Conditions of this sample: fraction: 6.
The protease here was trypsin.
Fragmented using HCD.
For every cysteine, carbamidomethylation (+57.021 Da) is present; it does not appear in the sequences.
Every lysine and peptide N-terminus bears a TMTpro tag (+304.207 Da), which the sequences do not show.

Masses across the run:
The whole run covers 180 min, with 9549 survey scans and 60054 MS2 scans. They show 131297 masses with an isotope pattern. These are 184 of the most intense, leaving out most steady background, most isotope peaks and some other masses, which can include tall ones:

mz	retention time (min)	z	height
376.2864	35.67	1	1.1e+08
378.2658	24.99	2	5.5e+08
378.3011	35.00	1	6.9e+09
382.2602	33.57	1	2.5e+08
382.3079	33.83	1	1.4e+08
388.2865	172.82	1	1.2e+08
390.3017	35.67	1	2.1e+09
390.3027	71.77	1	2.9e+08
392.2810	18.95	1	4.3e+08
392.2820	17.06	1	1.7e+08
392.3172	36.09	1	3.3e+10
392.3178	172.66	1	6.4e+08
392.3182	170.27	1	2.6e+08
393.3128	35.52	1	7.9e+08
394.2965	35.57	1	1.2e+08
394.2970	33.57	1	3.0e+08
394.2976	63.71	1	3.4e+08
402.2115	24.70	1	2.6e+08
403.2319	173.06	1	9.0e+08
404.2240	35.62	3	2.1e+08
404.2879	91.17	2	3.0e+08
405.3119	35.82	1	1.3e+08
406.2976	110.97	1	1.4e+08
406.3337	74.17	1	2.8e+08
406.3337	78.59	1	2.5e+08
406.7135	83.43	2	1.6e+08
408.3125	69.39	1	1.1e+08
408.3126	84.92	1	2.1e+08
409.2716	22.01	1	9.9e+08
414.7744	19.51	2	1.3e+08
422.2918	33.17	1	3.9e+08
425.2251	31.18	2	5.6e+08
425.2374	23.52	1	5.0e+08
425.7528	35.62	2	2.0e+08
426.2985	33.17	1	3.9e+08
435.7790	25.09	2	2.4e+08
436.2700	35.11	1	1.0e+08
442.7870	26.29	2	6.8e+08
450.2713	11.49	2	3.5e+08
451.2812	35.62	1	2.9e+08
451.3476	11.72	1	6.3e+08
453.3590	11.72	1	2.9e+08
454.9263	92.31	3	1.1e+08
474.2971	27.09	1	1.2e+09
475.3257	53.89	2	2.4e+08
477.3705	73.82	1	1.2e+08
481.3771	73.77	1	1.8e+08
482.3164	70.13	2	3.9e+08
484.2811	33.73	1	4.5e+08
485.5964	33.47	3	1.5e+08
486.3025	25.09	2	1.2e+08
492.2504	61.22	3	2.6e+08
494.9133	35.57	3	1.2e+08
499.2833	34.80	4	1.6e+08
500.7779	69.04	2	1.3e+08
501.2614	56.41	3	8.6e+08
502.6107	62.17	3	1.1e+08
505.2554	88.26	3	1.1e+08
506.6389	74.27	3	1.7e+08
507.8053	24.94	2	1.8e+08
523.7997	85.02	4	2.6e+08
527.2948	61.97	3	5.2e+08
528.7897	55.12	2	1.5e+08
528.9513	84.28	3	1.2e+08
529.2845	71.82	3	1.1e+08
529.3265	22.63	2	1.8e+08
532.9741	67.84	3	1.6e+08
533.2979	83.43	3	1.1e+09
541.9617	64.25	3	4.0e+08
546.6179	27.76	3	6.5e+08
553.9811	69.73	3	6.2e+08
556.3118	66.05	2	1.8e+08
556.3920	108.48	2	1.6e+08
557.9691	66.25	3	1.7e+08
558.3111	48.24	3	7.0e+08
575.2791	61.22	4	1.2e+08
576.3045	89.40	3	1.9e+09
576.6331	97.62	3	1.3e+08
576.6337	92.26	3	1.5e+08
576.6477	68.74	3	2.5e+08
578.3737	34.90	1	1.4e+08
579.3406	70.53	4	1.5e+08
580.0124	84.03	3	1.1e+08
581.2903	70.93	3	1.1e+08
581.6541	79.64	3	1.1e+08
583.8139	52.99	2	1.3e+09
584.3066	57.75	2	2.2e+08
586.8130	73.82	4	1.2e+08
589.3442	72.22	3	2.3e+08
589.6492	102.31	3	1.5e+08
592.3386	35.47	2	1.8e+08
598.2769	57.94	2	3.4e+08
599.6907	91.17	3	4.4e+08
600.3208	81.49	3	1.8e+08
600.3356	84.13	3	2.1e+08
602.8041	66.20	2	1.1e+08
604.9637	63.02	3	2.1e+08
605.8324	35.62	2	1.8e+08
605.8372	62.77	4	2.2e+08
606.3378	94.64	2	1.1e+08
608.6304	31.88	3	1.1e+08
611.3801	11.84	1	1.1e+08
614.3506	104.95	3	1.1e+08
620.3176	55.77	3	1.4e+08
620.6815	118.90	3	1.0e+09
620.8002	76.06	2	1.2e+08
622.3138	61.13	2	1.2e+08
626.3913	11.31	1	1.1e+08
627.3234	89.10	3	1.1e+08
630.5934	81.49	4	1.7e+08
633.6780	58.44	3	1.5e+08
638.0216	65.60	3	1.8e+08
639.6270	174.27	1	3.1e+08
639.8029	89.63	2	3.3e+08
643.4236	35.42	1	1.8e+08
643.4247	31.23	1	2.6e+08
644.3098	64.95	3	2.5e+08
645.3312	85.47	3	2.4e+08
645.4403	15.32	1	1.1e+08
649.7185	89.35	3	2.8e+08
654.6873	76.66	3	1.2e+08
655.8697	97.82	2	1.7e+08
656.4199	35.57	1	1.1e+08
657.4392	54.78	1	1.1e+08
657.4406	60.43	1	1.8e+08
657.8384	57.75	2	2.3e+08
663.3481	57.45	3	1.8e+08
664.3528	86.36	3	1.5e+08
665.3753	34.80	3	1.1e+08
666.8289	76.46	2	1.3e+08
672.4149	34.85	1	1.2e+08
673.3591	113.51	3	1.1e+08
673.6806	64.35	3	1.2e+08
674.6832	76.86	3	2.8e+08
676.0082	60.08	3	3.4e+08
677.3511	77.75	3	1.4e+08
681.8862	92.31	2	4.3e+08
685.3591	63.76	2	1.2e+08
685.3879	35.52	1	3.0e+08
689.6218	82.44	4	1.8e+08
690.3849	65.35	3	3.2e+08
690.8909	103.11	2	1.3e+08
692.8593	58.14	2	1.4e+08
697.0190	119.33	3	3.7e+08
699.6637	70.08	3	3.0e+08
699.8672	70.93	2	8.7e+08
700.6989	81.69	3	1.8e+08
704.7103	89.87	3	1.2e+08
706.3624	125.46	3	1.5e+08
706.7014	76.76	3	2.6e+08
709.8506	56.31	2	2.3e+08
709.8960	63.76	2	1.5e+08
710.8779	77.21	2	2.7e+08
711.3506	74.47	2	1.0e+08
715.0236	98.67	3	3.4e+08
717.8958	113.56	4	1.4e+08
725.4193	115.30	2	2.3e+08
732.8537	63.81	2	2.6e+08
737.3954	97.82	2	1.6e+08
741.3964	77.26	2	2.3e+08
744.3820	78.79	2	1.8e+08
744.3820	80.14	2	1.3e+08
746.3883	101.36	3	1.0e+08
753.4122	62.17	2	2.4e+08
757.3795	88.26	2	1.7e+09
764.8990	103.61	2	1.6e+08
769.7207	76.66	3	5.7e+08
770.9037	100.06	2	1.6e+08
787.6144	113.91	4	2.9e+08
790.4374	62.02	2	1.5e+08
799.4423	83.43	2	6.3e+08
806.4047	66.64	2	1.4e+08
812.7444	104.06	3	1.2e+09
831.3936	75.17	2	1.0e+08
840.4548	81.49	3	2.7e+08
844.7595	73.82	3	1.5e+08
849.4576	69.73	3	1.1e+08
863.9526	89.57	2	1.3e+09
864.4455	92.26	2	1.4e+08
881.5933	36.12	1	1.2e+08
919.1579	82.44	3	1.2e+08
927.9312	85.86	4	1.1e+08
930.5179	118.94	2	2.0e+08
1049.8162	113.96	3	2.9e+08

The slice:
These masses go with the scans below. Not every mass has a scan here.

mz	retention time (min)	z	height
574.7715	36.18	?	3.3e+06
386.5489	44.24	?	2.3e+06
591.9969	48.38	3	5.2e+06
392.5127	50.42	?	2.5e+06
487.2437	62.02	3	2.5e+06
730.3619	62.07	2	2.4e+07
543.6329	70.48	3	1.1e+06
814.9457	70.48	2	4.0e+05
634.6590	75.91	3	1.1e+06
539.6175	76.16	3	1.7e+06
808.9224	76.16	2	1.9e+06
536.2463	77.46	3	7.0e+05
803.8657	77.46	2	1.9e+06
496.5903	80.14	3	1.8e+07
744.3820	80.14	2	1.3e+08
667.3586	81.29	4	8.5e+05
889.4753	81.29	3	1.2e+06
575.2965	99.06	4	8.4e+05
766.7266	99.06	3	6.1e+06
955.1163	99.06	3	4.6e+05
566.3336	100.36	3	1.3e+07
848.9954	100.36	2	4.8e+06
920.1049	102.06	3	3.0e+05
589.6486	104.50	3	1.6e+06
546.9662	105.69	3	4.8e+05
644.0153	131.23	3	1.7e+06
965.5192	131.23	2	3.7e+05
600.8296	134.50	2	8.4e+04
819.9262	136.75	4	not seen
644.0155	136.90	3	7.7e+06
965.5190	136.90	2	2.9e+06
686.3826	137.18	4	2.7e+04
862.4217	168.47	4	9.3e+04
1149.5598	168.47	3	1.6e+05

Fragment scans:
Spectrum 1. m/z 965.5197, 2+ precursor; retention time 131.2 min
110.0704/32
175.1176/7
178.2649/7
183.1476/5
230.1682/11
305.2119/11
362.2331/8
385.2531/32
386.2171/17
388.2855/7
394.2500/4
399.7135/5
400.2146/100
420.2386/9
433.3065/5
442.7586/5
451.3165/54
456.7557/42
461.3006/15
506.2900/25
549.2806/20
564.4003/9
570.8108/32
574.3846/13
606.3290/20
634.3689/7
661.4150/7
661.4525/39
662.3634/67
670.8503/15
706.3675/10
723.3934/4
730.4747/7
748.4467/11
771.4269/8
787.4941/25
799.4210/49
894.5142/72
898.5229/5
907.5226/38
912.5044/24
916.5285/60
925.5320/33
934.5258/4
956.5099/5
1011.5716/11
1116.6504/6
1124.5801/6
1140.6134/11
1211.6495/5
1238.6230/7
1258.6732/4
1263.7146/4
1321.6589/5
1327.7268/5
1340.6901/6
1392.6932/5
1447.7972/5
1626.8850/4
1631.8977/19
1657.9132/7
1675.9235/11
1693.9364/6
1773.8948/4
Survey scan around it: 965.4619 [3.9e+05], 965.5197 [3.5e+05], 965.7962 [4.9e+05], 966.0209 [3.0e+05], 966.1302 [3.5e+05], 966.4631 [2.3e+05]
Top candidate: GVLSSPSLAFTT(+79.97)PIR (favoured, 80%); alternatively GVLSSPSLAFT(+79.97)TPIR (outside chance, 10%)
Too few site-determining ions to place the modification firmly.
Peak labels (top candidate):
y1 175.12
intact tag 305.21
b1 362.23
y3 385.25
a2 433.31
b2 461.30
b3 574.38
b4 661.42
b5 748.45
precursor-H3PO4^2 916.53
precursor-H2O^2 956.51
b9 1116.65
y12-H3PO4 1258.67
b10 1263.71
b12-H3PO4 1447.80

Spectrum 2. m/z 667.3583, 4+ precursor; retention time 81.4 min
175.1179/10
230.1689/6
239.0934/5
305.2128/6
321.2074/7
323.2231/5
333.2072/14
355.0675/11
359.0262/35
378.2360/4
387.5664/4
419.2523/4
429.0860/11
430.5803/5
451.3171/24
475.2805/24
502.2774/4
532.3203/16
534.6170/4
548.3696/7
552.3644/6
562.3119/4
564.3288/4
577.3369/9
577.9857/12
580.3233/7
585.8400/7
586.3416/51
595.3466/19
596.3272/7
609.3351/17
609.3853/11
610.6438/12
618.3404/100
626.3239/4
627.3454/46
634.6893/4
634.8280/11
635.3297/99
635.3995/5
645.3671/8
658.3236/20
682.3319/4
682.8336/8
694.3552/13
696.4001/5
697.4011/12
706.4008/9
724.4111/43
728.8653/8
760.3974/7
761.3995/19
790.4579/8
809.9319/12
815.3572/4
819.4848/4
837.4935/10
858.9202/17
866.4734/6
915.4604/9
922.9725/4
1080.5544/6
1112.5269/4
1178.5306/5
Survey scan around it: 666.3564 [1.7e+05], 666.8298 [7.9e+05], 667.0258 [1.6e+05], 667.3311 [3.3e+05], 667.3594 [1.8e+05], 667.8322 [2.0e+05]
Top candidate: AADKS(+79.97)PESQNLIDGTK (secure, 99%)
Peak labels:
intact tag 305.21
y5^2 419.25
y1 451.32
b5-H3PO4^2 532.32
y2 552.36
b3 562.31
y3 609.39
b7-H3PO4^2 645.37
b7^2 694.36
y4-H2O 706.40
y4 724.41
b8-H2O^2 728.87
b10-H3PO4^2 809.93
y5-H2O 819.48
y5 837.49
b10^2 858.92
b11-H3PO4^2 866.47
b11^2 915.46

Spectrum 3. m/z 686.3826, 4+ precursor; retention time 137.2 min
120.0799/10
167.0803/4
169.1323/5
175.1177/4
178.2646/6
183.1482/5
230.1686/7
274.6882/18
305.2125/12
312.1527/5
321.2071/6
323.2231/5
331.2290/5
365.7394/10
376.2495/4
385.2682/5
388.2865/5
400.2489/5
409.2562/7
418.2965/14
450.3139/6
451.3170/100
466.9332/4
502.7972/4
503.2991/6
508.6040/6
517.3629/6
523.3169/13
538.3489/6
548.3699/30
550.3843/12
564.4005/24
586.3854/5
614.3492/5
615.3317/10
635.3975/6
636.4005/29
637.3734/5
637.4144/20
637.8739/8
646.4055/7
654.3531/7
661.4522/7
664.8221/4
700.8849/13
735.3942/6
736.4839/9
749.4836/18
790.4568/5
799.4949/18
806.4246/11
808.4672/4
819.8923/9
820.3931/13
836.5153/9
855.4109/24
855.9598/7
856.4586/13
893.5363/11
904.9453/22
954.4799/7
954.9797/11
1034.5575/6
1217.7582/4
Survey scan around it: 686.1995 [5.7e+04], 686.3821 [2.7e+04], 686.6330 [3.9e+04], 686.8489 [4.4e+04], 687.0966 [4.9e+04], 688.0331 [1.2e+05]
Top candidate: LCIRPSS(+79.97)EPVDAVVVVSVK (uncertain, 55%); alternatively LCIRPS(+79.97)SEPVDAVVVVSVK (uncertain, 40%)
Too few site-determining ions to place the modification firmly.
Peak labels (top candidate):
intact tag 305.21
int. PVD 312.15
b1 418.30
y1 451.32
y2 550.38
b8-H3PO4^2 615.33
y3 637.41
y4 736.48
b12-H3PO4^2 806.42
b11^2 819.89
b11^2 M+1 820.39
b12^2 855.41
b13-H3PO4^2 855.96
y13^2 856.46
b13^2 904.95
b14^2 954.48
b14^2 M+1 954.98

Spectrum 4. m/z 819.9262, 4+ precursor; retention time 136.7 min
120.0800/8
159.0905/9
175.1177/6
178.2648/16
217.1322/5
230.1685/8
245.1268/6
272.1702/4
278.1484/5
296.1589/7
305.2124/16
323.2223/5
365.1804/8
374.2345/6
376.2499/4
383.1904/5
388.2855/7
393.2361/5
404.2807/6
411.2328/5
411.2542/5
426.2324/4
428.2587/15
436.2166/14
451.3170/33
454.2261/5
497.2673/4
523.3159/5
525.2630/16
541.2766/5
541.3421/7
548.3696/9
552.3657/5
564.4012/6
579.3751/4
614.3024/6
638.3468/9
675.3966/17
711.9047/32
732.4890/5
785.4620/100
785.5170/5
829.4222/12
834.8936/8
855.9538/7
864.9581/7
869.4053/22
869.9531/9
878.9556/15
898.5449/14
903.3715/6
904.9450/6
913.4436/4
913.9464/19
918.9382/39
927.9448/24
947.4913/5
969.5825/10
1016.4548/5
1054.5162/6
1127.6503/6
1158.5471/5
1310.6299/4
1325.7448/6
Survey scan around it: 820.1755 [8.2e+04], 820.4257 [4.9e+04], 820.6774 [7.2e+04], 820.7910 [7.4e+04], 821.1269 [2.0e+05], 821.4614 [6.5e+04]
Top candidate: TLSS(+79.97)PSNRPSGEASVPPTSAALPFLPVGR (uncertain, 55%); alternatively TLS(+79.97)SPSNRPSGEASVPPTSAALPFLPVGR (outside chance, 20%); alternatively T(+79.97)LSSPSNRPSGEASVPPTSAALPFLPVGR (outside chance, 10%)
Too few site-determining ions to place the modification firmly.
Peak labels (top candidate):
imm. F 120.08
y1 175.12
int. PF-CO 217.13
int. PF 245.13
int. PPT-H2O 278.15
int. PPT 296.16
intact tag 305.21
int. PPTS 383.19
y7^2 393.24
y4-NH3 411.23
y4 428.26
int. PPTSA 454.23
int. PPTSAA 525.26
y5 541.34
b8^2 614.30
b4-H3PO4 675.40
y14^2 711.90
y7 785.46
b14-H3PO4^2 829.42
b13^2 834.89
b14-H2O^2 869.41
b15-H3PO4^2 878.96
y8 898.54
b15-H2O^2 918.94
b15^2 927.94
y9 969.58
y11 1127.65
y13 1325.74

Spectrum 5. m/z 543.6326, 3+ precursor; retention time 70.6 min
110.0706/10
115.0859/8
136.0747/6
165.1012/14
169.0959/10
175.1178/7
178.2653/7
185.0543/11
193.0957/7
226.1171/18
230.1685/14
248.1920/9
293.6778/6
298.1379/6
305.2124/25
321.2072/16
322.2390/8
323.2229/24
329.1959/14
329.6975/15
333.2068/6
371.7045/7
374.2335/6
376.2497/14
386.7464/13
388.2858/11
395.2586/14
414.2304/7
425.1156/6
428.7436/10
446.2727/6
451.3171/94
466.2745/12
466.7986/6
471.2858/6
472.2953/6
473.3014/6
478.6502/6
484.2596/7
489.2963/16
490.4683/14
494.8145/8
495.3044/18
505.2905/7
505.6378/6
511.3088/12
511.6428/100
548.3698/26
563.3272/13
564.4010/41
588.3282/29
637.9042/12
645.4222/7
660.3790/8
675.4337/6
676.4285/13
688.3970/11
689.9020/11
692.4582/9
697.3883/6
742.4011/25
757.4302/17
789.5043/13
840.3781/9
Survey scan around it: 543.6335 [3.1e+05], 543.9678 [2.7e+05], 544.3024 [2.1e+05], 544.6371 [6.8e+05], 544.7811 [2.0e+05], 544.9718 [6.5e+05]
Top candidate: AET(+79.97)PGPQIK (secure, 99%)
Peak labels:
intact tag 305.21
b1 376.25
y4-NH3^2 386.75
y4^2 395.26
y1 451.32
y6^2 472.30
b2 505.29
y2 564.40
b3-H3PO4 588.33
y3-NH3 675.43
y3 692.46
b5-H3PO4 742.40
y4 789.50
b5 840.38

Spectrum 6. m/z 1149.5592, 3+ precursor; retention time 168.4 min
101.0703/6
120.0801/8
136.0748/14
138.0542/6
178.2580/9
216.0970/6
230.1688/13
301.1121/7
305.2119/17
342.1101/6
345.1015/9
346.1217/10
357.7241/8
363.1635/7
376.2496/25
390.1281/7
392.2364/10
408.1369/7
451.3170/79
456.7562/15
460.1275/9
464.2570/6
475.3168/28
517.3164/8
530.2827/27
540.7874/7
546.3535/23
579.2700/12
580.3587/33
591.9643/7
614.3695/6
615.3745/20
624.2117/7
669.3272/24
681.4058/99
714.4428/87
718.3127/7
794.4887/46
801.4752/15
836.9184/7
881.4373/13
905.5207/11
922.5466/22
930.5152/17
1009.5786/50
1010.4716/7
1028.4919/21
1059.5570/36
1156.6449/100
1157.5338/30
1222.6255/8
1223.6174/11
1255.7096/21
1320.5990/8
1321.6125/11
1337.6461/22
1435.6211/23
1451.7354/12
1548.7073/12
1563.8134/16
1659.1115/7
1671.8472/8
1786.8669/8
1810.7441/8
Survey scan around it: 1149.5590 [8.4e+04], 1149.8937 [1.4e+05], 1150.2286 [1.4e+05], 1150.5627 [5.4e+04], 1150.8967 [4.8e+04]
Top candidate: AVAS(+79.97)VSEEYDLLDDGGDAVFSQLTEK (secure, 99%)
Peak labels:
imm. Q 101.07
imm. F 120.08
imm. Y 136.07
int. SQ 216.10
int. GGDA 301.11
intact tag 305.21
int. DDGG 345.10
int. SEE 346.12
int. FSQ 363.16
b1 376.25
int. EYD-H2O 390.13
int. EYD 408.14
y1 451.32
b2 475.32
b3 546.35
y2 580.36
b4-H3PO4 615.37
y3 681.41
b5-H3PO4 714.44
y4 794.49
b6-H3PO4 801.48
b6-H2O 881.44
y5-NH3 905.52
y5 922.55
b7-H3PO4 930.52
y6 1009.58
b7 1028.49
b8-H3PO4 1059.56
y7 1156.64
b8 1157.53
b9-H3PO4 1222.63
y8 1255.71
b9 1320.60
b9 M+1 1321.61
b10-H3PO4 1337.65
b10 1435.62
b11 1548.71
b12-H3PO4 1563.81

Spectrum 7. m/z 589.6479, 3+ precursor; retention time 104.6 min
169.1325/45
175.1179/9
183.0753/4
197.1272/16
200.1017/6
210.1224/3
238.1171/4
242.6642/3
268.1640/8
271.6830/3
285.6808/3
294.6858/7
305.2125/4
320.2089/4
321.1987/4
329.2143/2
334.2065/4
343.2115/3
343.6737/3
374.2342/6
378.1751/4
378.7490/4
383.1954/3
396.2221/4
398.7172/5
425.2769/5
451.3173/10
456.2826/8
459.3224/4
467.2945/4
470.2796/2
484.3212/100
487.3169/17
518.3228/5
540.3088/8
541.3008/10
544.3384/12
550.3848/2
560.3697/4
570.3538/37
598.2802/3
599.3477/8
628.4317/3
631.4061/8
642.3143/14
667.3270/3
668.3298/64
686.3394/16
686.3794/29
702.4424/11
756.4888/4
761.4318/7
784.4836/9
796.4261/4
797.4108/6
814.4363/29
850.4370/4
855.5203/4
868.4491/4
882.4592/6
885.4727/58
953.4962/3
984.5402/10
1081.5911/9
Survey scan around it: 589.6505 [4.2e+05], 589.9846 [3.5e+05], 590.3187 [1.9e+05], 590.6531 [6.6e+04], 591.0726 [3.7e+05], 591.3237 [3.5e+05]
Top candidate: unknown

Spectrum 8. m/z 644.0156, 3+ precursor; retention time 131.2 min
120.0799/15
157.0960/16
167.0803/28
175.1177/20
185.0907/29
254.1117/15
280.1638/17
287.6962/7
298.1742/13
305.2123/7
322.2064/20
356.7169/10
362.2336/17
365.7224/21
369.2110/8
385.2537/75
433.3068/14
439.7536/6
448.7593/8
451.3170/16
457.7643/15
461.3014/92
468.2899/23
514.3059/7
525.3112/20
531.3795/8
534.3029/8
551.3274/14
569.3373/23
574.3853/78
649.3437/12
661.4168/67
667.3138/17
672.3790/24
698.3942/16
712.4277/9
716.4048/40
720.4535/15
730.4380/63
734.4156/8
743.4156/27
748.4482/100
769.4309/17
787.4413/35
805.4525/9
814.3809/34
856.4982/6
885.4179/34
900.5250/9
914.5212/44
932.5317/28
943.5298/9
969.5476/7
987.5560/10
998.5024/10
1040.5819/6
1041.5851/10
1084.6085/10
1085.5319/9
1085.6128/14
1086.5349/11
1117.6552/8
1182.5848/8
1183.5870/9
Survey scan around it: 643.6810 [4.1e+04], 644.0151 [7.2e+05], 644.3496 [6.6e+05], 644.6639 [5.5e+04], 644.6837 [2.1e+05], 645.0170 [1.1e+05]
Top candidate: GVLSSPSLAFTT(+79.97)PIR (secure, 98%)
Peak labels:
imm. F 120.08
int. SP-CO 157.10
int. SP-H2O 167.08
y1 175.12
int. SP 185.09
int. PSL-H2O 280.16
int. PSL 298.17
intact tag 305.21
b1 362.23
int. PSLA 369.21
y3 385.25
a2 433.31
b2 461.30
y4-H3PO4 468.29
y5-H3PO4 569.34
b3 574.39
b4 661.42
y5 667.31
y6-H3PO4 716.40
a5 720.45
b5-H2O 730.44
b5 748.45
y7-H3PO4 787.44
y6 814.38
y7 885.42
y8-H3PO4 900.53
b7-H2O 914.52
b7 932.53
y9-H3PO4 987.56
y8 998.50
y10-H3PO4 1084.61
y9 1085.53
y9 M+1 1086.53
y10 1182.58
y10 M+1 1183.59

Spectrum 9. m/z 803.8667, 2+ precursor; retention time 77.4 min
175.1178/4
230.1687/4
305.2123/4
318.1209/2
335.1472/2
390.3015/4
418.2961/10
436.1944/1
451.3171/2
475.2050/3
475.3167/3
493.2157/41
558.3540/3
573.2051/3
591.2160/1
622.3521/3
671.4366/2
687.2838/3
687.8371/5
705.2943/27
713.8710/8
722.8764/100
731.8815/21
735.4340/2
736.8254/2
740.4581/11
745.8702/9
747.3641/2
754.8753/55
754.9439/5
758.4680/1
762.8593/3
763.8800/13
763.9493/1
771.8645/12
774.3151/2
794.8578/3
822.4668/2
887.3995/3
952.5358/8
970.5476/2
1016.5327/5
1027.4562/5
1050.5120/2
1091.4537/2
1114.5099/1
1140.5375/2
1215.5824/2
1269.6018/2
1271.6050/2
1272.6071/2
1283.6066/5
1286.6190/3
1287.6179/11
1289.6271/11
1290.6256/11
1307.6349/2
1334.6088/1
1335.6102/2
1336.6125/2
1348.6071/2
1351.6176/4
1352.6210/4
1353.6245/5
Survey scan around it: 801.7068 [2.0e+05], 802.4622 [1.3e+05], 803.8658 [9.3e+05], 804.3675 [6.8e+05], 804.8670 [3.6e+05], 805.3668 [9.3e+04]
Top candidate: LGM(+15.99)LS(+79.97)PDGTCR (secure, 99%)
Peak labels:
y1 175.12
intact tag 305.21
y2-NH3 318.12
y2 335.15
a1 390.30
b1 418.30
y3 436.19
y4-H2O 475.21
b2 475.32
y4 493.22
b3-CH4SO 558.35
y5-NH3 591.22
b3 622.35
b4-CH4SO 671.44
y6-H2O 687.28
y6 705.29
b4 735.43
precursor-H3PO4^2 754.88
precursor-CH4SO^2 771.86
y7-H3PO4 774.32
precursor-H2O^2 794.86
y8-H3PO4 887.40
b7-H3PO4 1016.53
b7-CH4SO 1050.51
y10-H3PO4 1091.45
b7 1114.51

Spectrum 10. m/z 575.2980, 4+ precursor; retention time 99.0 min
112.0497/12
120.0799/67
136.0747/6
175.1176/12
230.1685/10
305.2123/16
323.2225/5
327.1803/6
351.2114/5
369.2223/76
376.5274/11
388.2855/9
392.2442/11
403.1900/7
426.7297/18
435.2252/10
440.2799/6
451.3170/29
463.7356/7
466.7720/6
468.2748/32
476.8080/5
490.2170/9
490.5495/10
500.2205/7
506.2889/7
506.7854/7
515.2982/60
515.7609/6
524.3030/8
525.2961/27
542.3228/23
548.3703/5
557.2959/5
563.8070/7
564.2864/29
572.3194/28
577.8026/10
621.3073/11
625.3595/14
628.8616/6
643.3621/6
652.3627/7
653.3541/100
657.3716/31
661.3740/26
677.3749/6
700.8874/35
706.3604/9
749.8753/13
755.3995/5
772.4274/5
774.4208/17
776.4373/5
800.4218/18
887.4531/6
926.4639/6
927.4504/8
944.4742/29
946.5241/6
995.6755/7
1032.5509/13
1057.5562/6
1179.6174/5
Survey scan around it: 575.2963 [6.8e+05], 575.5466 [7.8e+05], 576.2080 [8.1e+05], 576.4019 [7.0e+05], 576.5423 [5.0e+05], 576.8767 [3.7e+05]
Top candidate: YGQFSGLNPGGRPIT(+79.97)PPR (probable, 95%)
Peak labels:
imm. F 120.08
imm. Y 136.07
y1 175.12
intact tag 305.21
y3-H2O 351.21
y3 369.22
y10^3 376.53
a1 440.28
y9-H3PO4^2 466.77
b1 468.27
y10-H3PO4^2 515.30
y9^2 515.76
b2 525.30
y10^2 564.29
y11-H3PO4^2 572.32
y11^2 621.31
a3 625.36
y12-H3PO4^2 628.86
b3 653.35
y13-H3PO4^2 657.37
y14-H3PO4^2 700.89
y13^2 706.36
y14^2 749.88
a4 772.43
y15-H3PO4^2 774.42
b4 800.42
b5 887.45
b6-H2O 926.46
b6-NH3 927.45
b6 944.47
b7 1057.56

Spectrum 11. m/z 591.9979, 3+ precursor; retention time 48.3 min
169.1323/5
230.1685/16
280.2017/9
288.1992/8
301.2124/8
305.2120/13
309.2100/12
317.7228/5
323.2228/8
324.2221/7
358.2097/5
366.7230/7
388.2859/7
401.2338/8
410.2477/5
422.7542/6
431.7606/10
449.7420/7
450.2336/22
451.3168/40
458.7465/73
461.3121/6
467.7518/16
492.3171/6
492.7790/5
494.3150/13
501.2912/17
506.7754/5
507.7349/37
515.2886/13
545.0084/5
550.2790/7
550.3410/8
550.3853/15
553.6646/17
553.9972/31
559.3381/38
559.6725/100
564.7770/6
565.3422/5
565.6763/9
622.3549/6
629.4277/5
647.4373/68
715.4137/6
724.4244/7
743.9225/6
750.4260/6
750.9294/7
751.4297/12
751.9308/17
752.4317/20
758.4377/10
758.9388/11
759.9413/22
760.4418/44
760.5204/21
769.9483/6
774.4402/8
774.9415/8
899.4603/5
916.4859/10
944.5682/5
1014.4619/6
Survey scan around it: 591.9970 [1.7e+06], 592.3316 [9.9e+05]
Top candidate: RRDS(+79.97)DIPVK (secure, 99%)
Peak labels:
intact tag 305.21
b2^2 309.21
y3^2 324.22
b3-NH3^2 358.21
b3^2 366.72
b4-H3PO4^2 401.23
y1 451.32
b5-H3PO4^2 458.75
b1 461.31
b5^2 507.73
b6-H3PO4^2 515.29
y2 550.39
precursor-H3PO4^3 559.34
y3-H2O 629.43
y3 647.44
b3-NH3 715.41
y4 760.52
b5-H3PO4 916.49
y6-H3PO4 944.57
b5 1014.46

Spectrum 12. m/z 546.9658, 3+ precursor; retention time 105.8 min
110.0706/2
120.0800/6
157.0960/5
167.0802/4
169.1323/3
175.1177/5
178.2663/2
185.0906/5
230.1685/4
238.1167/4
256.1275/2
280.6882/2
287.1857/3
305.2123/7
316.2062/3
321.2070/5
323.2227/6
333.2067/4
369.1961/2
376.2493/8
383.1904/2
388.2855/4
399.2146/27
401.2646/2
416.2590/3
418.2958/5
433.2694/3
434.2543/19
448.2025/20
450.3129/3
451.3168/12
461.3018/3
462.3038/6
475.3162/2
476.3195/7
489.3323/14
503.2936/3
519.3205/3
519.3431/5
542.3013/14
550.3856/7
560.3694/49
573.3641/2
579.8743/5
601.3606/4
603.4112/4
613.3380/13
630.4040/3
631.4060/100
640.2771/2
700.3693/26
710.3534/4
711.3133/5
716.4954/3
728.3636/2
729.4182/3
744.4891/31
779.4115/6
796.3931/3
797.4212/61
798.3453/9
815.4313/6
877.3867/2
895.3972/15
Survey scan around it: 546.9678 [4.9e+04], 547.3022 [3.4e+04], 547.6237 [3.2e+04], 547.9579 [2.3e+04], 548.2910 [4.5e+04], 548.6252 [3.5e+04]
Top candidate: ALAALPSAGS(+79.97)LQR (probable, 95%)
Peak labels:
int. PS-CO 157.10
int. PS-H2O 167.08
y1 175.12
int. PS 185.09
int. PSA-H2O 238.12
int. PSA 256.13
intact tag 305.21
b1 376.25
y8-H3PO4^2 399.21
y3 416.26
y8^2 448.20
b2 489.33
y5-H3PO4 542.30
b3 560.37
a4 603.41
y6-H3PO4 613.34
b4 631.41
y5 640.28
y7-H3PO4 700.37
y6 711.31
a5 716.50
b5 744.49
y8-H3PO4 797.42
y7 798.35
y8-H2O 877.39
y8 895.40

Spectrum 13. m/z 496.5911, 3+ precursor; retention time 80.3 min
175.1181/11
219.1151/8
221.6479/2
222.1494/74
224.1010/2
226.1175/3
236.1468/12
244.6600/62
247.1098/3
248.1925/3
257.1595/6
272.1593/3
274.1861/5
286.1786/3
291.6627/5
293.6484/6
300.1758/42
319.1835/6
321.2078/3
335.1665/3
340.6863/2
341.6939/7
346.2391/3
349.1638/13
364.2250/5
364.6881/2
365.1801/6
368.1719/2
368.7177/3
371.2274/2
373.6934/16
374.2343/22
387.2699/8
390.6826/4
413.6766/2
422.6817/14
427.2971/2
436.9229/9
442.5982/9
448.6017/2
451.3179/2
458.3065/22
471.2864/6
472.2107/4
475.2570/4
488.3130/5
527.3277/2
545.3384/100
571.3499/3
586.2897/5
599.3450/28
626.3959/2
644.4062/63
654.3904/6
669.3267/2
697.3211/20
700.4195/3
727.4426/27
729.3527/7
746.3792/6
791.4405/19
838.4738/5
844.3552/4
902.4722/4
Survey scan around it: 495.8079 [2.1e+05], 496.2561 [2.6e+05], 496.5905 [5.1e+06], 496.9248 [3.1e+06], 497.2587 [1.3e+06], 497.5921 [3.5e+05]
Top candidate: S(+79.97)PQM(+15.99)VSAIVR (secure, 99%)
Peak labels:
y1 175.12
int. M(+15.99)V-CO 219.12
int. PQ 226.12
int. M(+15.99)V 247.11
y2-NH3 257.16
int. SAI 272.16
y2 274.19
int. VSAI 371.23
y3 387.27
y4 458.31
b2-H3PO4 471.29
b1 472.21
precursor-CH4SO^3 475.26
y5-H2O 527.33
y5 545.34
b3-H3PO4 599.35
y6-H2O 626.40
y6 644.41
a3 669.33
b3 697.32
y7-CH4SO 727.44
b4-H3PO4 746.38
y7 791.44
b4 844.36
y8-NH3 902.47

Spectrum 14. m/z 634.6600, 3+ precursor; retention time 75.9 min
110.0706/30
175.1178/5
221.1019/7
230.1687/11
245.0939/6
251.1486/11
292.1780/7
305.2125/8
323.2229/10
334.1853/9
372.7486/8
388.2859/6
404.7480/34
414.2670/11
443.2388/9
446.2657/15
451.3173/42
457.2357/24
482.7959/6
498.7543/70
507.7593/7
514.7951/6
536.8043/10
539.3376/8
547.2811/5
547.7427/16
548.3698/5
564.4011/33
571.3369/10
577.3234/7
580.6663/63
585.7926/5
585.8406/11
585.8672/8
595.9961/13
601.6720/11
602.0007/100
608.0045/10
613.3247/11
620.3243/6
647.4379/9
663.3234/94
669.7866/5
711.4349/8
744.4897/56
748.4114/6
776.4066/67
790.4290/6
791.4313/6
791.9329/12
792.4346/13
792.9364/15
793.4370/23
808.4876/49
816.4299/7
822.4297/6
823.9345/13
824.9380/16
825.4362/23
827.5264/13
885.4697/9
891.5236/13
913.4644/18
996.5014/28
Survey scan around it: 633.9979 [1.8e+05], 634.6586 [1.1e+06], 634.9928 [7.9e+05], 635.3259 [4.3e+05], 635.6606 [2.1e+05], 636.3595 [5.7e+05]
Top candidate: GEGDLHT(+79.97)PM(+15.99)LK (secure, 99%)
Peak labels:
imm. H 110.07
int. PM(+15.99) 245.09
int. LH 251.15
intact tag 305.21
y4-CH4SO^2 372.75
y4^2 404.75
y5-H3PO4^2 446.27
y1 451.32
b6^2 457.24
b7-H3PO4^2 498.75
y6-H3PO4^2 514.80
b8-H3PO4^2 547.28
b7^2 547.74
y2 564.40
y7-H3PO4^2 571.34
precursor-H3PO4^3 602.00
precursor-CH4SO^3 613.32
y7^2 620.32
y3-CH4SO 647.44
b4 663.32
b9^2 669.79
y3 711.43
y4-CH4SO 744.49
a5 748.41
b5 776.41
y4 808.49
a6 885.47
y5-H3PO4 891.52
b6 913.46
b7-H3PO4 996.50

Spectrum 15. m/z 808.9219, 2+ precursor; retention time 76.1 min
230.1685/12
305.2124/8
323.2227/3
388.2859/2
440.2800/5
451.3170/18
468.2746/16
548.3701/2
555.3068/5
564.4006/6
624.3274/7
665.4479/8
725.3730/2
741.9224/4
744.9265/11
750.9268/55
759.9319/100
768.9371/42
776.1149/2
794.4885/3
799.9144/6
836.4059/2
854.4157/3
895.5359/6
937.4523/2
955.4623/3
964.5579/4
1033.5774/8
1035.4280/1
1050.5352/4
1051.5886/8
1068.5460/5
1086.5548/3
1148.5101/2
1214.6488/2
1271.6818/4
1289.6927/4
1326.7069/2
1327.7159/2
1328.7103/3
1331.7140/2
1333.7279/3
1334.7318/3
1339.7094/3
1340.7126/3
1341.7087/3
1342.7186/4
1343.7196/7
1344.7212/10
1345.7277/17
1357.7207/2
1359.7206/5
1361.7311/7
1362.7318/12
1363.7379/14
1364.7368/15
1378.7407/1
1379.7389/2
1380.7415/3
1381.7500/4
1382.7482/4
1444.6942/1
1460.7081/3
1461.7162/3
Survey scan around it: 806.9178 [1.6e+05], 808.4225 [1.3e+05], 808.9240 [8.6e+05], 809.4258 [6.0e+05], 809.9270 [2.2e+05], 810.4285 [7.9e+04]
Top candidate: YSS(+79.97)TETLK (secure, 98%)
Peak labels:
intact tag 305.21
a1 440.28
y1 451.32
b1 468.27
b2 555.31
y2 564.40
b3-H3PO4 624.33
y3 665.45
b4-H3PO4 725.37
precursor-H3PO4^2 759.93
y4 794.49
precursor-H2O^2 799.91
b5-H3PO4 854.42
y5 895.54
b6-H3PO4 955.46
y6-H3PO4 964.56
b6-H2O 1035.43
y7-H3PO4 1051.59
b7-H3PO4 1068.55
b7-H2O 1148.51

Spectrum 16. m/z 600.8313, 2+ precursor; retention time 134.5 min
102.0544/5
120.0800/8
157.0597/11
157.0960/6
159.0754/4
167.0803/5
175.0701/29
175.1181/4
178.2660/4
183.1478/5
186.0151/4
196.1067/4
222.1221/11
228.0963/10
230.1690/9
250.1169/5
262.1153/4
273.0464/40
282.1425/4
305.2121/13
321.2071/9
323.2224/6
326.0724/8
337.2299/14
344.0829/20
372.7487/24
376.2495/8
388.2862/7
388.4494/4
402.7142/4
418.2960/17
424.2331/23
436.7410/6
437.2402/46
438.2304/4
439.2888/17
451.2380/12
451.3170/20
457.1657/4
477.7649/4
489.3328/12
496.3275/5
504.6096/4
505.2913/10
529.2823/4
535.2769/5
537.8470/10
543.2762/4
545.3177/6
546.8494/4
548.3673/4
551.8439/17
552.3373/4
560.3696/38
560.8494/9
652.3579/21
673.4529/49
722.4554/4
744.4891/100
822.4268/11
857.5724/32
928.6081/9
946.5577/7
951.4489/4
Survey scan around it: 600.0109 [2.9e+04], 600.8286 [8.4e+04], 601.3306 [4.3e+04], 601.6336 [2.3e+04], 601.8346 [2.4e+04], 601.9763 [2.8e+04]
Top candidate: LAALALASS(+79.97) (favoured, 75%); alternatively LAALALAS(+79.97)S (outside chance, 25%)
Too few site-determining ions to place the modification firmly.
Peak labels (top candidate):
int. AS 159.08
y2-H3PO4 175.07
y1 186.02
y2 273.05
intact tag 305.21
y3-H2O 326.07
y3 344.08
b1 418.30
y4 457.17
b2 489.33
precursor-H3PO4^2 551.84
b3 560.37
b4 673.45
b5 744.49
b6 857.57
b7 928.61

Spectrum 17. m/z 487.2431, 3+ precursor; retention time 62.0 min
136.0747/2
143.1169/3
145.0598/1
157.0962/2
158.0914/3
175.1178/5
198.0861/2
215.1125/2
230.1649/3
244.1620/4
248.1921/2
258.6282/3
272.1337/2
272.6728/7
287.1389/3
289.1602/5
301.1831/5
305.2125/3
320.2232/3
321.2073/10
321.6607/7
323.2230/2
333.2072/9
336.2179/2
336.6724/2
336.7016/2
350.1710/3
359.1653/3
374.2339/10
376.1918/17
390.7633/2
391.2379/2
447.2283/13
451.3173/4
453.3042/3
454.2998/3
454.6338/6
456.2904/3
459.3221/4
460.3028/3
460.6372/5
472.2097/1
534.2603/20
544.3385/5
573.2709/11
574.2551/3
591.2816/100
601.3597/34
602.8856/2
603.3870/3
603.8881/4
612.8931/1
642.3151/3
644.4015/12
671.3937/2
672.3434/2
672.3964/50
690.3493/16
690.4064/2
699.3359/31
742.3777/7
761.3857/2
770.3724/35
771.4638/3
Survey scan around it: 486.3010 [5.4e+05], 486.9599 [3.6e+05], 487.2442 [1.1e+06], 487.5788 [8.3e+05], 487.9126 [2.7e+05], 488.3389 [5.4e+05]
Top candidate: S(+79.97)LGGAVGSASGGR (secure, 99%)
Peak labels:
int. GS 145.06
int. VG 157.10
y1-NH3 158.09
y1 175.12
y2-NH3 215.11
y6-H2O^2 258.63
y3-NH3 272.13
y7-H2O^2 287.14
y3 289.16
intact tag 305.21
y8-H2O^2 336.67
y4-NH3 359.17
y4 376.19
y5 447.23
b1 472.21
y6 534.26
b3-H3PO4 544.34
y7-H2O 573.27
y7-NH3 574.26
y7 591.28
b4-H3PO4 601.36
b3 642.32
y8-H2O 672.34
b5-H3PO4 672.40
y8 690.35
b4 699.34
a5 742.38
y9 761.39
b5 770.37
b6-H3PO4 771.46

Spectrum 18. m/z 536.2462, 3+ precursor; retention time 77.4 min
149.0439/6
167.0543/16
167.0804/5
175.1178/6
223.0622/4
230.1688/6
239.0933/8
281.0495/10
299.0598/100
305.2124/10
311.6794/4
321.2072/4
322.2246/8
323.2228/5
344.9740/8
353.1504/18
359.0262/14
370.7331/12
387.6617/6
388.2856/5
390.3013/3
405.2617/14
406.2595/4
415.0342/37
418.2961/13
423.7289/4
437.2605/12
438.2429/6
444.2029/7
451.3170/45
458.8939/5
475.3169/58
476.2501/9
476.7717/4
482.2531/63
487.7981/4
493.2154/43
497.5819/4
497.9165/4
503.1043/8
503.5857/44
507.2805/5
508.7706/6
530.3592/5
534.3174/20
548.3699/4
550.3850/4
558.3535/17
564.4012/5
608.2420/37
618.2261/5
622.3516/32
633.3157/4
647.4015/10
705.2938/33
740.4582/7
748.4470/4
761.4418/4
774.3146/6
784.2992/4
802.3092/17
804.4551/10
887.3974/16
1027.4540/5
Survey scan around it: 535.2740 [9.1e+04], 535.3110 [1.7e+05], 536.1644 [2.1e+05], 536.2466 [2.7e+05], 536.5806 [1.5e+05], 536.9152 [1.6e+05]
The same neutral mass as scan 9, at another charge and at about the same time. The peaks in common include that scan's b1, b2, b3, y1, y4 and y6.
Top candidate: LGM(+15.99)LS(+79.97)PDGTCR (secure, 99%)
Peak labels:
y1 175.12
intact tag 305.21
y6^2 353.15
y7-H3PO4^2 387.66
a1 390.30
b1 418.30
y8-H3PO4^2 444.20
b2 475.32
y4 493.22
precursor-H3PO4^3 503.59
b3-CH4SO 558.35
y5 608.24
b3 622.35
y6 705.29
y7-H3PO4 774.31
b5-H3PO4 804.46
y8-H3PO4 887.40

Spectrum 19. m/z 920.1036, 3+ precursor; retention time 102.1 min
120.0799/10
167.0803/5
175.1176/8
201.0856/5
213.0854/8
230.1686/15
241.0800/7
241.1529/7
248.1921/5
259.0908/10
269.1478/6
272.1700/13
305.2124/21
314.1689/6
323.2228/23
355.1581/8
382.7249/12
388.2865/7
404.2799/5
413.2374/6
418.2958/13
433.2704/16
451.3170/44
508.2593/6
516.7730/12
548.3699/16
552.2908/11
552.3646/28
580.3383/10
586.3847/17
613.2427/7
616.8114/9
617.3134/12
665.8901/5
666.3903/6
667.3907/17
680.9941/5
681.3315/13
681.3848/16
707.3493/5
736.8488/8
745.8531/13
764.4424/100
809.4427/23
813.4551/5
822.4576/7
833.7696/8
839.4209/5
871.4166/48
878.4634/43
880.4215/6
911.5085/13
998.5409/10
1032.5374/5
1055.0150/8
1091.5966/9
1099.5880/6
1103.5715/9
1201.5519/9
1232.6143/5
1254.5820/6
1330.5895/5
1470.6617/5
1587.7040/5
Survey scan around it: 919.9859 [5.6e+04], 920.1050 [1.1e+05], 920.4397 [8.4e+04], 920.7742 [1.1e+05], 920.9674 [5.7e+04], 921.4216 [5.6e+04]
Top candidate: QFTQS(+79.97)PGAEEEATSFPDTK (secure, 99%)
Peak labels:
imm. F 120.08
int. AE 201.09
int. PD 213.09
int. EE-H2O 241.08
int. EE 259.09
intact tag 305.21
int. PGAE 355.16
y4^2 382.72
b1 433.27
y1 451.32
y2 552.36
b2 580.34
int. PGAEEE 613.24
y3 667.39
b3 681.38
y4 764.44
b4 809.44
b5-H3PO4 878.46
y5 911.51
y6 998.54
b7-H3PO4 1032.54
y7 1099.59
b8-H3PO4 1103.57
b8 1201.55
b9-H3PO4 1232.61
b9 1330.59

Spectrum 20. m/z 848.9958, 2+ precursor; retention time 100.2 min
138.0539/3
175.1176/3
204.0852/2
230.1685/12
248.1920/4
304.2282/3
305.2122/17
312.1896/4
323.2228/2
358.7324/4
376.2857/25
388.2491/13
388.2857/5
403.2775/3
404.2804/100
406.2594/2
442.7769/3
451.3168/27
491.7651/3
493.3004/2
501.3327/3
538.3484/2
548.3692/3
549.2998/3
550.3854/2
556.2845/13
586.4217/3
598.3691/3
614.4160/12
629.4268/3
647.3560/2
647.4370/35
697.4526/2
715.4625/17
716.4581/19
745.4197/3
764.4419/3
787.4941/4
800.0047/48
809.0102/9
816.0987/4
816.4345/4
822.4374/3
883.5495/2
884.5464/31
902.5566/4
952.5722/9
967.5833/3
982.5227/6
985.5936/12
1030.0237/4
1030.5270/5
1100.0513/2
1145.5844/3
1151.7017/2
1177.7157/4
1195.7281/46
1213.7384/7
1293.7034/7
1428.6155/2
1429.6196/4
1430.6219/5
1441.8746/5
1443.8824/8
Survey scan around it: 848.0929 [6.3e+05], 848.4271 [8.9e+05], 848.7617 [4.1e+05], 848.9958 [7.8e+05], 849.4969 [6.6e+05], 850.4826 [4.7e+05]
Top candidate: VPITPAS(+79.97)PVK (secure, 99%)
Peak labels:
intact tag 305.21
int. PIT 312.19
a1 376.29
b1 404.28
y6-H3PO4^2 442.78
y1 451.32
y6^2 491.77
y7-H3PO4^2 493.30
b2 501.33
y2 550.39
a3 586.42
y9-H3PO4^2 598.37
b3 614.42
y3-H2O 629.43
y9^2 647.36
y3 647.44
b4-H2O 697.45
b4 715.46
y4-H3PO4 716.46
y5-H3PO4 787.49
precursor-H3PO4^2 800.00
b6 883.55
y6-H3PO4 884.55
b7-H3PO4 952.57
y6 982.52
y7-H3PO4 985.59
y9-H3PO4 1195.73
y9 1293.70

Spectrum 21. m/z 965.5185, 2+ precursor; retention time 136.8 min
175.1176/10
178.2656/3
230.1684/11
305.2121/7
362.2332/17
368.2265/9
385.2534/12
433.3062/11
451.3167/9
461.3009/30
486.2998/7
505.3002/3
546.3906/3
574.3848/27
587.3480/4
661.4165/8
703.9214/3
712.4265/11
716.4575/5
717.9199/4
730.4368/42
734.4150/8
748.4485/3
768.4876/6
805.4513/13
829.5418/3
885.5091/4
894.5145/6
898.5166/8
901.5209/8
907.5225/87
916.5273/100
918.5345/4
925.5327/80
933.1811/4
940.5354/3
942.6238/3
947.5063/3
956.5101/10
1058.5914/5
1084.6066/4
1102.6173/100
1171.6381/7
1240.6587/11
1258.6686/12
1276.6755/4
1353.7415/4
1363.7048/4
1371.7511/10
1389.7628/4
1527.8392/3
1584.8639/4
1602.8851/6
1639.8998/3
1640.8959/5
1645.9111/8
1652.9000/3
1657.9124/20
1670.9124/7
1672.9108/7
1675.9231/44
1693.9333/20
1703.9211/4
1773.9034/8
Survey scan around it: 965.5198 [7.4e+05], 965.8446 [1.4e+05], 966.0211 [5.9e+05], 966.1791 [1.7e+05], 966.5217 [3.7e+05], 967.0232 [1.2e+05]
The same neutral mass as scan 8, at another charge, but 6 min later. A modification may sit on another residue here, which would move the fragments between the two sites. Recurring here: scan 8's b1, b2, b3, b4, y1 and y3.
Top candidate: GVLSS(+79.97)PSLAFTTPIR (secure, 98%)
Peak labels:
y1 175.12
intact tag 305.21
b1 362.23
y3-NH3 368.23
y3 385.25
a2 433.31
b2 461.30
y4 486.30
a3 546.39
b3 574.38
y5 587.35
b4 661.42
b5-H3PO4 730.44
y6 734.42
y7 805.45
precursor-H3PO4^2 916.53
y8 918.53
precursor-H2O^2 956.51
y10-H2O 1084.61
y10 1102.62
y11-H3PO4 1171.64
y12-H3PO4 1258.67
y13-H3PO4 1371.75

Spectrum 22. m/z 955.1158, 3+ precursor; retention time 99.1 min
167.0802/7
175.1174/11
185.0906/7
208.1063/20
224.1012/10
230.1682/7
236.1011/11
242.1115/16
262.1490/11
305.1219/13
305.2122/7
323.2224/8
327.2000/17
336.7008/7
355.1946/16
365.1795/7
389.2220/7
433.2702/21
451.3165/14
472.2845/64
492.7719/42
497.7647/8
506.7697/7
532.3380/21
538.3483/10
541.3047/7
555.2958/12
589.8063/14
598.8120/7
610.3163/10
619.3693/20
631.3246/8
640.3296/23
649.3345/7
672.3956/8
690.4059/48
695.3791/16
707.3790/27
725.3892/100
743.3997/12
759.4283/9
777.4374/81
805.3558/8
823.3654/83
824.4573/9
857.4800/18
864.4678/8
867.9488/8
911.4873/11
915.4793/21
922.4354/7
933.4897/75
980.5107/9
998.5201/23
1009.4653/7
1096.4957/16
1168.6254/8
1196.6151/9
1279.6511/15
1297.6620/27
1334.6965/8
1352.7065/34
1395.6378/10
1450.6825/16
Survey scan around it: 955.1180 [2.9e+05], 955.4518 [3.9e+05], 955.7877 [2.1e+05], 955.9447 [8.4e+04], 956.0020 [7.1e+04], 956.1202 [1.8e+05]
Top candidate: QVSASSS(+79.97)PPSTPSGLSSVPSS(+79.97)PLSR (probable, 95%)
Peak labels:
int. PS-H2O 167.08
y1 175.12
int. PS 185.09
int. PSG-H2O 224.10
int. PSG 242.11
y2 262.15
intact tag 305.21
int. PSGL 355.19
b1 433.27
y4 472.28
b2 532.34
y5-H3PO4 541.30
b3 619.37
b4-H2O 672.40
b4 690.41
y7-H3PO4 725.39
b5-H2O 759.43
b5 777.44
y7-H2O 805.36
y7 823.37
y8-H3PO4 824.46
b6 864.47
y18-H3PO4^2 867.95
y9-H3PO4 911.49
y8 922.44
b7-H3PO4 933.49
y10-H3PO4 998.52
y9 1009.47
y10 1096.50
y12-H3PO4 1168.63
y14-H3PO4 1352.71
b11-H2O 1395.64
y14 1450.68

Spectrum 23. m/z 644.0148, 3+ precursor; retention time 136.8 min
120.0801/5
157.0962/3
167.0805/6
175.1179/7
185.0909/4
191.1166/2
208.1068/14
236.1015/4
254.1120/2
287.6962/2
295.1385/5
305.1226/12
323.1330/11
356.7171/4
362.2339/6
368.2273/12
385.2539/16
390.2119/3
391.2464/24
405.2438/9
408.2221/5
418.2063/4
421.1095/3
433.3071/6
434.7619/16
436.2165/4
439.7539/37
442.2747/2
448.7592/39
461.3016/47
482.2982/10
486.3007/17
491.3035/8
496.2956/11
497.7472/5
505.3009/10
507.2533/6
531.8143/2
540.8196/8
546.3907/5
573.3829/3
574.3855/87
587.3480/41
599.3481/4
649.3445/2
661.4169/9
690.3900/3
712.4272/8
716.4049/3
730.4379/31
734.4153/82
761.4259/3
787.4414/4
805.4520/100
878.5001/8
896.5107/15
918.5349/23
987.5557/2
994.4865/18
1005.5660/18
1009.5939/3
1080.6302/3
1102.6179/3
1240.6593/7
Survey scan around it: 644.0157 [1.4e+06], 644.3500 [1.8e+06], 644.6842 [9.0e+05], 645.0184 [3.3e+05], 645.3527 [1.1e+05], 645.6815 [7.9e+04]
Same neutral mass as scan 21, at another charge and at about the same time. Recurring here: scan 21's y1, y3, y4, y5, y6, y7, y8 and y10.
Top candidate: GVLSS(+79.97)PSLAFTTPIR (secure, 98%)
Peak labels:
imm. F 120.08
int. PS-CO 157.10
int. PS-H2O 167.08
y1 175.12
int. PS 185.09
b1 362.23
y3-NH3 368.23
y3 385.25
a2 433.31
b2 461.30
y4 486.30
a3 546.39
b3 574.39
y5 587.35
b4 661.42
y6-H2O 716.40
b5-H3PO4 730.44
y6 734.42
y7-H2O 787.44
y7 805.45
y8 918.53
y9-H2O 987.56
b7-H2O 994.49
y9 1005.57
y10 1102.62

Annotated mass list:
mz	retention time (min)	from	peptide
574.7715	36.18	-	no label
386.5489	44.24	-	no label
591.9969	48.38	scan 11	RRDS(+79.97)DIPVK
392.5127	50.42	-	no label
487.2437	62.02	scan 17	S(+79.97)LGGAVGSASGGR
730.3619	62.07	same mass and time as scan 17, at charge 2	S(+79.97)LGGAVGSASGGR
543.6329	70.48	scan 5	AET(+79.97)PGPQIK
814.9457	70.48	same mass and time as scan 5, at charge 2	AET(+79.97)PGPQIK
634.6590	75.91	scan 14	GEGDLHT(+79.97)PM(+15.99)LK
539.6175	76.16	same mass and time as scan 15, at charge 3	YSS(+79.97)TETLK
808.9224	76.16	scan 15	YSS(+79.97)TETLK
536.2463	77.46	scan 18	LGM(+15.99)LS(+79.97)PDGTCR
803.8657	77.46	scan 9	LGM(+15.99)LS(+79.97)PDGTCR
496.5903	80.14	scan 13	S(+79.97)PQM(+15.99)VSAIVR
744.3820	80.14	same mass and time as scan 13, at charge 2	S(+79.97)PQM(+15.99)VSAIVR
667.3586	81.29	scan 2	AADKS(+79.97)PESQNLIDGTK
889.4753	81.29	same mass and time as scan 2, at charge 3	AADKS(+79.97)PESQNLIDGTK
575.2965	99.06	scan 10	YGQFSGLNPGGRPIT(+79.97)PPR
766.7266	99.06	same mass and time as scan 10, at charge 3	YGQFSGLNPGGRPIT(+79.97)PPR
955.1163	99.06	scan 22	QVSASSS(+79.97)PPSTPSGLSSVPSS(+79.97)PLSR
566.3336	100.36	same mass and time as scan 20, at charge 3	VPITPAS(+79.97)PVK
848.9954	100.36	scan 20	VPITPAS(+79.97)PVK
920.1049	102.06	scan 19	QFTQS(+79.97)PGAEEEATSFPDTK
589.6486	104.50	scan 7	no label
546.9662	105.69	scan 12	ALAALPSAGS(+79.97)LQR
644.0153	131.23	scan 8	GVLSSPSLAFTT(+79.97)PIR
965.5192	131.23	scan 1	GVLSSPSLAFTT(+79.97)PIR (site uncertain)
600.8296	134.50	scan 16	LAALALASS(+79.97) (site uncertain)
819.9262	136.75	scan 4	TLSS(+79.97)PSNRPSGEASVPPTSAALPFLPVGR (site uncertain)
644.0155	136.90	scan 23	GVLSS(+79.97)PSLAFTTPIR
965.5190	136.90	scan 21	GVLSS(+79.97)PSLAFTTPIR
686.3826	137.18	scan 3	LCIRPSS(+79.97)EPVDAVVVVSVK (site uncertain)
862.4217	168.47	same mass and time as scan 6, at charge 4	AVAS(+79.97)VSEEYDLLDDGGDAVFSQLTEK
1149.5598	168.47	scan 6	AVAS(+79.97)VSEEYDLLDDGGDAVFSQLTEK